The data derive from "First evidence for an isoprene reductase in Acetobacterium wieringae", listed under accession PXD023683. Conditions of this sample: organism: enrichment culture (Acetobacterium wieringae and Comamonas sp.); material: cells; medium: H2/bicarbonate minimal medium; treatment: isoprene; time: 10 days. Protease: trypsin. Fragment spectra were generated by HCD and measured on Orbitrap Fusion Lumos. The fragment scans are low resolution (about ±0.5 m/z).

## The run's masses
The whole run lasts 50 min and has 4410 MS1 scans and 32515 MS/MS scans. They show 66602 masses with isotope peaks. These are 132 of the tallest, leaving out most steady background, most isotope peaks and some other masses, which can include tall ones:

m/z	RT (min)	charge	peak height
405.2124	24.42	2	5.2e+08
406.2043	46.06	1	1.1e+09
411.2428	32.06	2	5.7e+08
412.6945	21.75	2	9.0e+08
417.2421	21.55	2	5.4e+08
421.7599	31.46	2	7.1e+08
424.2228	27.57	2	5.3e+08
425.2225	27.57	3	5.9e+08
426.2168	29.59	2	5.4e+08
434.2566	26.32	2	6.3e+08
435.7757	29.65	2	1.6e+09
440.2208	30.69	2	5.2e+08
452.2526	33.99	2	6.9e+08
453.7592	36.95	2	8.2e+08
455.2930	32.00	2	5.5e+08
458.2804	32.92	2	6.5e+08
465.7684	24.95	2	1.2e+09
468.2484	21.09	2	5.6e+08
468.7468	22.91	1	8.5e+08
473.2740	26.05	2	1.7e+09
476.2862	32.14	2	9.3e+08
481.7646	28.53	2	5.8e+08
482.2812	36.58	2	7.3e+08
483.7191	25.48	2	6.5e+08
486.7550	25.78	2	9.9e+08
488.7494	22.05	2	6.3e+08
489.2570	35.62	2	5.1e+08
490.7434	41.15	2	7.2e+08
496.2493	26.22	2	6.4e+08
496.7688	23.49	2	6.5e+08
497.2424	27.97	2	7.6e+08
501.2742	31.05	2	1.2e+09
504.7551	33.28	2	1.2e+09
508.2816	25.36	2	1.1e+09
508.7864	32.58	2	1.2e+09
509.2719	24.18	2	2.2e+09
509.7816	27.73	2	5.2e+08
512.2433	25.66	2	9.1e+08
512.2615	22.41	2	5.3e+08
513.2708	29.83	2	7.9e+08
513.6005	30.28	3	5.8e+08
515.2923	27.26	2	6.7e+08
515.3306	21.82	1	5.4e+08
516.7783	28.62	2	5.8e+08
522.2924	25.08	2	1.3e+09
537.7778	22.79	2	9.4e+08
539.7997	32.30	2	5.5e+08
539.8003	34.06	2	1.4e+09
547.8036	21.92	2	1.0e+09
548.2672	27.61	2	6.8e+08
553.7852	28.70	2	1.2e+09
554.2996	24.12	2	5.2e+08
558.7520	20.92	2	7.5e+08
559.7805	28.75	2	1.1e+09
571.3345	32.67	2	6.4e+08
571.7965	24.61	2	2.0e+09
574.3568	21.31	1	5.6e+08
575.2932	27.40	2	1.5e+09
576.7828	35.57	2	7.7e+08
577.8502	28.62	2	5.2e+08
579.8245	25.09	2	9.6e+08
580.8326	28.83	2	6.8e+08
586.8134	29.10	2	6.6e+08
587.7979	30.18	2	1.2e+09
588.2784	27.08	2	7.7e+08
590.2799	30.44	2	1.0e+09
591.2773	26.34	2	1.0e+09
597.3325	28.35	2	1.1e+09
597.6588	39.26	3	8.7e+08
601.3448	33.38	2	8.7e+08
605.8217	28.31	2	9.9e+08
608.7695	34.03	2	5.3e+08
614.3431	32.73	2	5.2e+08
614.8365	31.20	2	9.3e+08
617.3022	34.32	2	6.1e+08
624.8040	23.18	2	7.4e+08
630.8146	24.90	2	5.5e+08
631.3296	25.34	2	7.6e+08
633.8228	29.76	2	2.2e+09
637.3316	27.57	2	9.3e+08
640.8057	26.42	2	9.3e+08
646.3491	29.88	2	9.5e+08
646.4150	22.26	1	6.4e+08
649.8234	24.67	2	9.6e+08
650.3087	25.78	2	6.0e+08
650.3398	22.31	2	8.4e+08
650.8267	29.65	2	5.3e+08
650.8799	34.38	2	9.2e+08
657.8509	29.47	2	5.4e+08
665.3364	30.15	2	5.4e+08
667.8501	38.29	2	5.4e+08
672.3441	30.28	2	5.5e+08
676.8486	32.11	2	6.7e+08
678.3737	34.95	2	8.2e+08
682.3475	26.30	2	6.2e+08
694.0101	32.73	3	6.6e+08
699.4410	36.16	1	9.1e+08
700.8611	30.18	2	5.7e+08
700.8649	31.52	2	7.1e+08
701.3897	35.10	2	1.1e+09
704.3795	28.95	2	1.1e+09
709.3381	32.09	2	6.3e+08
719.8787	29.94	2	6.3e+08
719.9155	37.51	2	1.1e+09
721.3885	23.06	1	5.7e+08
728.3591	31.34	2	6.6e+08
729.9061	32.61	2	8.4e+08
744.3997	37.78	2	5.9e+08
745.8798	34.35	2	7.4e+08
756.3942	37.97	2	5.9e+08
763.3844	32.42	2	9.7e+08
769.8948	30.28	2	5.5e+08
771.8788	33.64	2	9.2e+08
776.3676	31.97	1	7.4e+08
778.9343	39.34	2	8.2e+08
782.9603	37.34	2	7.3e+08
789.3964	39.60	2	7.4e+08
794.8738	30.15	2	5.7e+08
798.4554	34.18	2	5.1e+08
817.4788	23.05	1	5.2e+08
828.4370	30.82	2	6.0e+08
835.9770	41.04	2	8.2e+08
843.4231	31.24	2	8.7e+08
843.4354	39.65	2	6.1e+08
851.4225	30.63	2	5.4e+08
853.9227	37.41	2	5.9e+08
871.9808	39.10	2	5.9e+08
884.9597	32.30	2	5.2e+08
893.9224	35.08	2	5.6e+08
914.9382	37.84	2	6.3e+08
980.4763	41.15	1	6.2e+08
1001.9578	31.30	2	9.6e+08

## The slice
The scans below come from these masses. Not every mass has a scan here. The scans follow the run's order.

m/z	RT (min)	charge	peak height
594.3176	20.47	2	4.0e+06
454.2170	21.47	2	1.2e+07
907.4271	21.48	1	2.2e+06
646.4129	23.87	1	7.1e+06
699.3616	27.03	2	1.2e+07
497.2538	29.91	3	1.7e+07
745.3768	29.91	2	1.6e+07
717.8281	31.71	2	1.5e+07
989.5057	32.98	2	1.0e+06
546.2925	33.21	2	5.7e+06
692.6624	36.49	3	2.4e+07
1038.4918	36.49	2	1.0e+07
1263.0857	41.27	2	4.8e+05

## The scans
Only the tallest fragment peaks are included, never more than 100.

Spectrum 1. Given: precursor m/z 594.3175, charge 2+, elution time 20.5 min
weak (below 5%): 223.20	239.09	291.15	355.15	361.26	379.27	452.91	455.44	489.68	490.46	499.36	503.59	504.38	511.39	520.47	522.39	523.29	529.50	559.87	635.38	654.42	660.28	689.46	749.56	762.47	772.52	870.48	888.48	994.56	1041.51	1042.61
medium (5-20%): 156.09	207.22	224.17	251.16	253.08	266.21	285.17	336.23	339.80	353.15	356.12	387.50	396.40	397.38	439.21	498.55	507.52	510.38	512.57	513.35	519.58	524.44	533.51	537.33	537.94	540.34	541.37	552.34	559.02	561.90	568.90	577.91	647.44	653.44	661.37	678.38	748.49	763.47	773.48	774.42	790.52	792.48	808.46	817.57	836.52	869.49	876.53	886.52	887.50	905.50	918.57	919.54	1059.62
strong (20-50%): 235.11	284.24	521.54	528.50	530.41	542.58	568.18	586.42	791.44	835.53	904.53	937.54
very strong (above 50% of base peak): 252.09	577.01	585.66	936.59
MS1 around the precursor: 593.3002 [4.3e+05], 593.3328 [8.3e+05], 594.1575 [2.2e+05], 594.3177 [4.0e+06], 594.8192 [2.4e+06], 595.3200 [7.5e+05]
Fragment annotation: 284.24 y2 +HK | 397.38 y3 +L | 510.38 y4 +L | 647.44 y5 +H | 748.49 y6 +T | 835.53 y7 +S | 936.59 y8 +T | 537.33 y9^2 +H | 252.09 b2 +NH | 353.15 b3 +T | 678.38 b6 +STH | 791.44 b7 +L | 904.53 b8 +L | 1041.51 b9 +H | 521.54 b9^2 | 266.21 y2-H2O | 379.27 y3-H2O | 817.57 y7-H2O | 918.57 y8-H2O | 528.50 y9-H2O^2 | 235.11 b2-NH3 | 336.23 b3-NH3 | 523.29 b5-H2O | 660.28 b6-H2O | 661.37 b6-NH3 | 773.48 b7-H2O | 774.42 b7-NH3 | 886.52 b8-H2O | 887.50 b8-NH3 | 224.17 a2 | 763.47 a7 | 876.53 a8 | 585.66 precursor-H2O^2 | 749.56 y6 M+1 | 792.48 b7 M+1 | 836.52 y7 M+1 | 888.48 b8-NH3 M+1 | 905.50 b8 M+1 | 937.54 y8 M+1
Candidates, best first: {"NHTSTHLLHK": 0.99}

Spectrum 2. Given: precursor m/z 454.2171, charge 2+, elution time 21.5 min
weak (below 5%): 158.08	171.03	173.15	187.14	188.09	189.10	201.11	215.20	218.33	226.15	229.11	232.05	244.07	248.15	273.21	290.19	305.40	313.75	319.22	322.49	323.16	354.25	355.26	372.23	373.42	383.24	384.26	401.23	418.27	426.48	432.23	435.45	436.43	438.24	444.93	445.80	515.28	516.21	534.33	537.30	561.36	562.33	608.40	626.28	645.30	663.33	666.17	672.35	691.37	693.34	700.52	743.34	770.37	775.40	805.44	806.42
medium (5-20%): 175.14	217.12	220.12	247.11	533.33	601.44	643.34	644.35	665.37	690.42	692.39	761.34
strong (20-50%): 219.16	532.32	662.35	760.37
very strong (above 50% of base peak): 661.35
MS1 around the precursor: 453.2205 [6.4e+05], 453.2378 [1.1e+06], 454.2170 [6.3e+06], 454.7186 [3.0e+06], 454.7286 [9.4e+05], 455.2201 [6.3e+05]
Fragment annotation: 175.14 y1 +R | 290.19 y2 +D | 418.27 y3 +Q | 532.32 y4 +N | 661.35 y5 +E | 760.37 y6 +V | 247.11 b2 +FV | 515.28 y4-NH3 | 643.34 y5-H2O | 601.44 b5-NH3 | 219.16 a2 | 516.21 y4-NH3 M+1 | 533.33 y4 M+1 | 662.35 y5 M+1 | 761.34 y6 M+1
Candidates, best first: {"FVENQDR": 0.99}

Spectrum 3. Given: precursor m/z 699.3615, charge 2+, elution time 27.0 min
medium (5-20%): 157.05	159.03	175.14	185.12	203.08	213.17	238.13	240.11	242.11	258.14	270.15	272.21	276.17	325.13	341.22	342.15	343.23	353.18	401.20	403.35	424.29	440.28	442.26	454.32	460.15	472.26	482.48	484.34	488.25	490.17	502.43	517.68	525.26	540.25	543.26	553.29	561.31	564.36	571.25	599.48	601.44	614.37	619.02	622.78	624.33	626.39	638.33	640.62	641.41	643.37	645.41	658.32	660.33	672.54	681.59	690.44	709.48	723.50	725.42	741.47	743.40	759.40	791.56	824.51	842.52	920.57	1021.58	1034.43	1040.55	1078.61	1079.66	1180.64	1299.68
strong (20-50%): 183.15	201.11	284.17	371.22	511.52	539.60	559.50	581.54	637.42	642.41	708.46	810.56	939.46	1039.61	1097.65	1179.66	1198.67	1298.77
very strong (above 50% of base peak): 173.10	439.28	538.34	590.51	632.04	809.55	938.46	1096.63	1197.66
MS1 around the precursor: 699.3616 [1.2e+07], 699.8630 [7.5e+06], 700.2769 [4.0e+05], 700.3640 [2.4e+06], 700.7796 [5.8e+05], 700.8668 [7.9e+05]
Fragment annotation: 276.17 y2 +EK | 439.28 y3 +Y | 538.34 y4 +V | 637.42 y5 +V | 708.46 y6 +A | 809.55 y7 +T | 938.46 y8 +E | 1039.61 y9 +T | 1096.63 y10 +G | 1197.66 y11 +T | 599.48 y11^2 | 1298.77 y12 +T | 201.11 b2 +VT | 791.56 y7-H2O | 920.57 y8-H2O | 1021.58 y9-H2O | 1078.61 y10-H2O | 1179.66 y11-H2O | 183.15 b2-H2O | 284.17 b3-H2O | 341.22 b4-H2O | 442.26 b5-H2O | 571.25 b6-H2O | 743.40 b8-H2O | 842.52 b9-H2O | 173.10 a2 | 561.31 a6 | 440.28 y3 M+1 | 638.33 y5 M+1 | 709.48 y6 M+1 | 810.56 y7 M+1 | 939.46 y8 M+1 | 1040.55 y9 M+1 | 1079.66 y10-H2O M+1 | 1097.65 y10 M+1 | 1198.67 y11 M+1 | 1299.68 y12 M+1
Candidates, best first: {"VTTGTETAVVYEK": 0.99}

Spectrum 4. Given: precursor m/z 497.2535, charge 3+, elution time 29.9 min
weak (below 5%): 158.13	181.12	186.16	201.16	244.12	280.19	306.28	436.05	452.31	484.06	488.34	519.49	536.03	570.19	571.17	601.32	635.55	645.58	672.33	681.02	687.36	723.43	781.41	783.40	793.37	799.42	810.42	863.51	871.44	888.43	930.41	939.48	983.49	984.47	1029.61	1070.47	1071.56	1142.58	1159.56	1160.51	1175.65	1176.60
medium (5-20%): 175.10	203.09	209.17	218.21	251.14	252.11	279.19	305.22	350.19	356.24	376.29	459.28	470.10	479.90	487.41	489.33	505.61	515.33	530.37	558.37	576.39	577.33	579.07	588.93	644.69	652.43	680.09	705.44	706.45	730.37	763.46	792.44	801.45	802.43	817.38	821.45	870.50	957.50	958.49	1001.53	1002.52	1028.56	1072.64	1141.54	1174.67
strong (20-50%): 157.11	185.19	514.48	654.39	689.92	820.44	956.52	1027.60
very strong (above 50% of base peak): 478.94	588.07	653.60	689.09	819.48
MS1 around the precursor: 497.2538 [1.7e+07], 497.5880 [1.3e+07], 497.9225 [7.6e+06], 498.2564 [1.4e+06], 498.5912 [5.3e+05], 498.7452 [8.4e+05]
Fragment annotation: 218.21 y2 +AK | 305.22 y3 +S | 376.29 y4 +A | 489.33 y5 +L | 576.39 y6 +S | 705.44 y7 +E | 819.48 y8 +N | 956.52 y9 +H | 478.94 y9^2 | 1027.60 y10 +A | 514.48 y10^2 | 1174.67 y11 +F | 588.07 y11^2 | 653.60 y12^2 +M | 689.09 y13^2 +A | 185.19 b2 +LA | 1001.53 b9 | 672.33 b13^2 | 201.16 y2-NH3 | 680.09 y13-H2O^2 | 983.49 b9-H2O | 157.11 a2 | 577.33 y6 M+1 | 706.45 y7 M+1 | 820.44 y8 M+1 | 957.50 y9 M+1 | 1002.52 b9 M+1 | 1028.56 y10 M+1 | 1175.65 y11 M+1
Candidates, best first: {"LAMFAHNESLASAK": 0.99}

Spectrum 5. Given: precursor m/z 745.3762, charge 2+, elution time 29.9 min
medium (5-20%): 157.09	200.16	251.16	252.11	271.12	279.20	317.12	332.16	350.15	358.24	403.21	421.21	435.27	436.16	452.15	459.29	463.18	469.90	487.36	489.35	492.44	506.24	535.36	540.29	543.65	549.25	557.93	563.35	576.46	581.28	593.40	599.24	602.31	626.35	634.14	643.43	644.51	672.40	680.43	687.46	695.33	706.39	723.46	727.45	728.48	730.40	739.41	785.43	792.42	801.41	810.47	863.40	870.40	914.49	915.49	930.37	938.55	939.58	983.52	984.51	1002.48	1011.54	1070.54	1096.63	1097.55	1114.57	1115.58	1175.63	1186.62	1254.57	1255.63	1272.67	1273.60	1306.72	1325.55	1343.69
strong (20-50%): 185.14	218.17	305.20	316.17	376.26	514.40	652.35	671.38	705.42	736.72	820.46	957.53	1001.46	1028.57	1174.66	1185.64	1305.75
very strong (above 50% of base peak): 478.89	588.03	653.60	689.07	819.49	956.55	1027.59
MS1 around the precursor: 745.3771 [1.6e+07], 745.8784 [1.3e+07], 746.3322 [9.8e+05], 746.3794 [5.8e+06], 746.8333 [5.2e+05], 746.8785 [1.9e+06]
Same neutral mass as scan 4, at another charge and at about the same time. Shared peaks include that scan's y9, y9^2, y10, y10^2, y11, y11^2, y12^2 and y13^2.
Fragment annotation: 218.17 y2 +AK | 305.20 y3 +S | 376.26 y4 +A | 489.35 y5 +L | 576.46 y6 +S | 705.42 y7 +E | 819.49 y8 +N | 956.55 y9 +H | 478.89 y9^2 | 1027.59 y10 +A | 514.40 y10^2 | 1174.66 y11 +F | 588.03 y11^2 | 1305.75 y12 +M | 653.60 y12^2 | 689.07 y13^2 +A | 185.14 b2 +LA | 316.17 b3 +M | 463.18 b4 +F | 671.38 b6 +AH | 785.43 b7 +N | 914.49 b8 +E | 1001.46 b9 +S | 1114.57 b10 +L | 557.93 b10^2 | 1185.64 b11 +A | 593.40 b11^2 | 1272.67 b12 +S | 1343.69 b13 +A | 200.16 y2-H2O | 358.24 y4-H2O | 687.46 y7-H2O | 801.41 y8-H2O | 938.55 y9-H2O | 983.52 b9-H2O | 1096.63 b10-H2O | 1254.57 b12-H2O | 157.09 a2 | 435.27 a4 | 506.24 a5 | 643.43 a6 | 672.40 b6 M+1 | 706.39 y7 M+1 | 820.46 y8 M+1 | 915.49 b8 M+1 | 957.53 y9 M+1 | 1002.48 b9 M+1 | 1028.57 y10 M+1 | 1175.63 y11 M+1 | 1186.62 b11 M+1 | 1273.60 b12 M+1 | 1306.72 y12 M+1
Candidates, best first: {"LAMFAHNESLASAK": 0.99}

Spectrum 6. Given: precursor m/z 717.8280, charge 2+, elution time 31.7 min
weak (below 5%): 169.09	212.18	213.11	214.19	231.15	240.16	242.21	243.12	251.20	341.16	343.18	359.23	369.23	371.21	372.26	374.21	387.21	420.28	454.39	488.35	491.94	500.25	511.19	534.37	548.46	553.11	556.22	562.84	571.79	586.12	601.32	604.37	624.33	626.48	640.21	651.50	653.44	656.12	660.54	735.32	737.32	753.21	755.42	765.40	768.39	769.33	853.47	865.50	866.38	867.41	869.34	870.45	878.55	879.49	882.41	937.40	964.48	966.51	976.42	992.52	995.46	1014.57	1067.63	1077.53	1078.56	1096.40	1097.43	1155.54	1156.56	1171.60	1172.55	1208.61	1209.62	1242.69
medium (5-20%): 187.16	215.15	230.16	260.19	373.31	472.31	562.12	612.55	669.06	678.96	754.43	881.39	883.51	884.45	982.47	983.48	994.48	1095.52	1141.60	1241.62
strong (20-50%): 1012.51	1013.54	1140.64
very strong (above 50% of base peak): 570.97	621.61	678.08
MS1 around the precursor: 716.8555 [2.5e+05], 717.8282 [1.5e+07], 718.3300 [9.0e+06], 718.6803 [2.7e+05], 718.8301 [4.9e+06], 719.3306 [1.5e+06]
Fragment annotation: no ion series assigned
Candidates, best first: none found

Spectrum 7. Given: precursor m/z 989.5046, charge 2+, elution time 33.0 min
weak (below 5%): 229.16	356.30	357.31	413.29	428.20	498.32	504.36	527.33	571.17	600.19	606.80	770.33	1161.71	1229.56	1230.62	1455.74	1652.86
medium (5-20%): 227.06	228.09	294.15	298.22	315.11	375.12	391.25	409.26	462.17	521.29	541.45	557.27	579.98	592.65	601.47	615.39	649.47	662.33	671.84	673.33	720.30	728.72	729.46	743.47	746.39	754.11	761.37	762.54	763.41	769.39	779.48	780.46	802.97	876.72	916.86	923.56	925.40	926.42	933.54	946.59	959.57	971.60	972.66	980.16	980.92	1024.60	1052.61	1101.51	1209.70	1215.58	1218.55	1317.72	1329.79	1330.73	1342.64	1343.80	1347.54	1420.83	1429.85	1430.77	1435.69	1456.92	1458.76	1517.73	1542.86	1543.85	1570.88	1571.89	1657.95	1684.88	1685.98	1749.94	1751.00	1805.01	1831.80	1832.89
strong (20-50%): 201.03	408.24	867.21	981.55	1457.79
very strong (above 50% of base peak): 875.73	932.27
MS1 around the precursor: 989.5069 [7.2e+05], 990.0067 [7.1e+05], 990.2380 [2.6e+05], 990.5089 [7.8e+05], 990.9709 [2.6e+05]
Fragment annotation: 294.15 y2 +FK | 408.24 y3 +N | 521.29 y4 +L | 649.47 y6 +GA | 1209.70 y11 | 762.54 y14^2 +ASR | 1652.86 y15 +E | 1749.94 y16 +P | 875.73 y16^2 | 932.27 y17^2 +I | 769.39 b7 | 1052.61 b10 +PSV | 1215.58 b11 +Y | 1329.79 b12 +N | 1457.79 b14 +GA | 729.46 b14^2 | 1570.88 b15 +L | 1684.88 b16 +N | 1831.80 b17 +F | 391.25 y3-NH3 | 504.36 y4-NH3 | 746.39 y7-NH3 | 1435.69 y13-NH3 | 201.03 a2 | 298.22 a3 | 498.32 a5 | 1024.60 a10 | 1542.86 a15 | 409.26 y3 M+1 | 1458.76 b14 M+1 | 1571.89 b15 M+1 | 1685.98 b16 M+1 | 1751.00 y16 M+1 | 1832.89 b17 M+1
Candidates, best first: {"DIPEASRPSVYNGALNFK": 0.99}

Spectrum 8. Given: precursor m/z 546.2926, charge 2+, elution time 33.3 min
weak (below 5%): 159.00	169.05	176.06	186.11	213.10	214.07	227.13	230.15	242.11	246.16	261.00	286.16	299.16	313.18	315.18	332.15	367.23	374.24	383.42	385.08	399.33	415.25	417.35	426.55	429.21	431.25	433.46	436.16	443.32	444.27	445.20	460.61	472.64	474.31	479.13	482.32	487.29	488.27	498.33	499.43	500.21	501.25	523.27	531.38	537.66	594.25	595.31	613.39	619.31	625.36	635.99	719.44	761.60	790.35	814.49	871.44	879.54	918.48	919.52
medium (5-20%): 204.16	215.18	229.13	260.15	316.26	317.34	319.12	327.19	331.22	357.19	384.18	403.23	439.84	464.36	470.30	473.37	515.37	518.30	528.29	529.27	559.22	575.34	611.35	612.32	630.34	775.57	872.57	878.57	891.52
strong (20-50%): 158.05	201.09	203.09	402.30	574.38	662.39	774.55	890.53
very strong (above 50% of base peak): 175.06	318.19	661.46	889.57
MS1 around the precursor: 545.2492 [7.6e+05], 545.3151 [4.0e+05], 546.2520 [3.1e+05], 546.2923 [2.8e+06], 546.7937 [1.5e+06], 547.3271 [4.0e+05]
Fragment annotation: 260.15 y2 +LK | 402.30 y4 +AA | 473.37 y5 +A | 574.38 y6 +T | 661.46 y7 +S | 774.55 y8 +I | 889.57 y9 +D | 203.09 b2 +CV | 318.19 b3 +D | 431.25 b4 +I | 518.30 b5 +S | 619.31 b6 +T | 872.57 y9-NH3 | 814.49 b9-H2O | 175.06 a2 | 331.22 y3 or y7^2 | 474.31 y5 M+1 | 575.34 y6 M+1 | 662.39 y7 M+1 | 775.57 y8 M+1 | 890.53 y9 M+1
Candidates, best first: {"CVDISTAAALK": 0.99}

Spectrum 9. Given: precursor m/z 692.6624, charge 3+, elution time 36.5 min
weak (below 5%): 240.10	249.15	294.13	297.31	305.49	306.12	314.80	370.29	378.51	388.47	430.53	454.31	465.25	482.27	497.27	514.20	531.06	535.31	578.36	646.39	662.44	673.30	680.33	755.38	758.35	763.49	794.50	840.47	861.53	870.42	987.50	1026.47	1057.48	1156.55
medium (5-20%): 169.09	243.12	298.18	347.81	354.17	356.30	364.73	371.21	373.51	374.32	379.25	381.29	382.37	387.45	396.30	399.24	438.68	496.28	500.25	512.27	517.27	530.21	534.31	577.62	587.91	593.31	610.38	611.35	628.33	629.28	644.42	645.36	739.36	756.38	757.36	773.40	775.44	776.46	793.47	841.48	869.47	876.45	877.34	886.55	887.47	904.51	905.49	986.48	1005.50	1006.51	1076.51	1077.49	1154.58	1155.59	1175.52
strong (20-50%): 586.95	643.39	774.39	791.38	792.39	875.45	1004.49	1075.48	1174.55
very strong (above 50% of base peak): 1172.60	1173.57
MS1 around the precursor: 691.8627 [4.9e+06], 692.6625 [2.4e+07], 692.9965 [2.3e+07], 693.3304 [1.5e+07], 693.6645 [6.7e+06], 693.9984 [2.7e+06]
Fragment annotation: 294.13 y2 +FK | 381.29 y3 +S | 496.28 y4 +D | 643.39 y5 +F | 774.39 y6 +M | 875.45 y7 +T | 1004.49 y8 +E | 1075.48 y9 +A | 1172.60 y10 +P | 586.95 y10^2 | 500.25 b4 | 628.33 b5 +Q | 791.38 b6 +Y | 904.51 b7 +I | 756.38 y6-H2O | 986.48 y8-H2O | 1154.58 y10-H2O | 482.27 b4-H2O | 610.38 b5-H2O | 773.40 b6-H2O | 886.55 b7-H2O | 887.47 b7-NH3 | 497.27 y4 M+1 | 629.28 b5 M+1 | 644.42 y5 M+1 | 775.44 y6 M+1 | 876.45 y7 M+1 | 905.49 b7 M+1 | 1005.50 y8 M+1 | 1076.51 y9 M+1 | 1155.59 y10-H2O M+1 | 1173.57 y10 M+1
Candidates, best first: {"EKQNQYIPAETMFDSFK": 0.99}

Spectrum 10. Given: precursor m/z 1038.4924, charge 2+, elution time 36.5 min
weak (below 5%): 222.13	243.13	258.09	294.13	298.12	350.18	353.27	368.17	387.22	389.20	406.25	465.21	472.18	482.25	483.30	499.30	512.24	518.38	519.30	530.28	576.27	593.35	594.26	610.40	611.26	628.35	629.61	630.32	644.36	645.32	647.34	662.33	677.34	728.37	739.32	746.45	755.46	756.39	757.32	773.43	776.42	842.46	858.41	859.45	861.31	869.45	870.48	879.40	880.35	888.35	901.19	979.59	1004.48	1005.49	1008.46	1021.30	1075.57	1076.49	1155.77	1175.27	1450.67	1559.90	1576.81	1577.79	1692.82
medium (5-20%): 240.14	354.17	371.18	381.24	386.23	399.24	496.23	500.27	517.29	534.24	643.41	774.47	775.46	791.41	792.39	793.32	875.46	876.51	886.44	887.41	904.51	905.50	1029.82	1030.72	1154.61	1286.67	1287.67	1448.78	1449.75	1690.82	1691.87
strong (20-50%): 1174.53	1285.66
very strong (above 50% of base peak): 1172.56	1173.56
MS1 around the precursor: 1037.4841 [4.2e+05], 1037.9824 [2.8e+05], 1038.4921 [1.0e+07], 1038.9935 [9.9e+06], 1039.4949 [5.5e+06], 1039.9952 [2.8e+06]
The same neutral mass as scan 9, at another charge and at about the same time. The peaks in common include that scan's b7, y3, y4, y5, y7, y8, y9 and y10.
Fragment annotation: 381.24 y3 +SFK | 496.23 y4 +D | 643.41 y5 +F | 875.46 y7 +TM | 1004.48 y8 +E | 1075.57 y9 +A | 1172.56 y10 +P | 1285.66 y11 +I | 1448.78 y12 +Y | 1576.81 y13 +Q | 1690.82 y14 +N | 386.23 b3 +EKQ | 500.27 b4 +N | 628.35 b5 +Q | 791.41 b6 +Y | 904.51 b7 +I | 756.39 y6-H2O | 858.41 y7-NH3 | 1154.61 y10-H2O | 240.14 b2-H2O | 368.17 b3-H2O | 482.25 b4-H2O | 610.40 b5-H2O | 611.26 b5-NH3 | 773.43 b6-H2O | 886.44 b7-H2O | 887.41 b7-NH3 | 876.51 a7 | 774.47 y6 or b6-NH3 | 387.22 b3 M+1 | 644.36 y5 M+1 | 888.35 b7-NH3 M+1 | 905.50 b7 M+1 | 1005.49 y8 M+1 | 1076.49 y9 M+1 | 1155.77 y10-H2O M+1 | 1173.56 y10 M+1 | 1286.67 y11 M+1 | 1449.75 y12 M+1 | 1577.79 y13 M+1 | 1691.87 y14 M+1
Candidates, best first: {"EKQNQYIPAETMFDSFK": 0.99}

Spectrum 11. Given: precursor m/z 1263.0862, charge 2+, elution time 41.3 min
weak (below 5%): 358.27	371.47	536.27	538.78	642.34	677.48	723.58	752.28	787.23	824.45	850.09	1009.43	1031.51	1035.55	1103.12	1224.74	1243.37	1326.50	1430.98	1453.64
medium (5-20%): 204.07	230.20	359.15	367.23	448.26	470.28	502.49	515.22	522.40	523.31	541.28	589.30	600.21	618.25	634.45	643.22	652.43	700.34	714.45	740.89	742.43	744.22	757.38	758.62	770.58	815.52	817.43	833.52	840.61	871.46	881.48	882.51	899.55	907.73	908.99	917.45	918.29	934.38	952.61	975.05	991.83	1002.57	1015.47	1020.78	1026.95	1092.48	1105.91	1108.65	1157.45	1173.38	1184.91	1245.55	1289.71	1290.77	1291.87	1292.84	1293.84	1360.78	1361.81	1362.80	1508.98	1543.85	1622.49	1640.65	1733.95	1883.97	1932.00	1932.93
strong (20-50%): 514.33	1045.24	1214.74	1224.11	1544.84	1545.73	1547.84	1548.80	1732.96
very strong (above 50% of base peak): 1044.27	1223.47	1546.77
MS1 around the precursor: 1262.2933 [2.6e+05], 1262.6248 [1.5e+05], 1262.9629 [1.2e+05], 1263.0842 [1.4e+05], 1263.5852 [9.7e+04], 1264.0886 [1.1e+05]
Fragment annotation: no ion series assigned
Candidates, best first: not identified

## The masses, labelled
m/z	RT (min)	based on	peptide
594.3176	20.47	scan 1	NHTSTHLLHK
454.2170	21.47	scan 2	FVENQDR
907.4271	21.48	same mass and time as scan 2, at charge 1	FVENQDR
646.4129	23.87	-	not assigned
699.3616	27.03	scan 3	VTTGTETAVVYEK
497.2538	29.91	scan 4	LAMFAHNESLASAK
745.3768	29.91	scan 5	LAMFAHNESLASAK
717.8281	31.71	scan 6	not assigned
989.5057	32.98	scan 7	DIPEASRPSVYNGALNFK
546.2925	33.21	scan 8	CVDISTAAALK
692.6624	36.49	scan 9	EKQNQYIPAETMFDSFK
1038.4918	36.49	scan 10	EKQNQYIPAETMFDSFK
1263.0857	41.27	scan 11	not assigned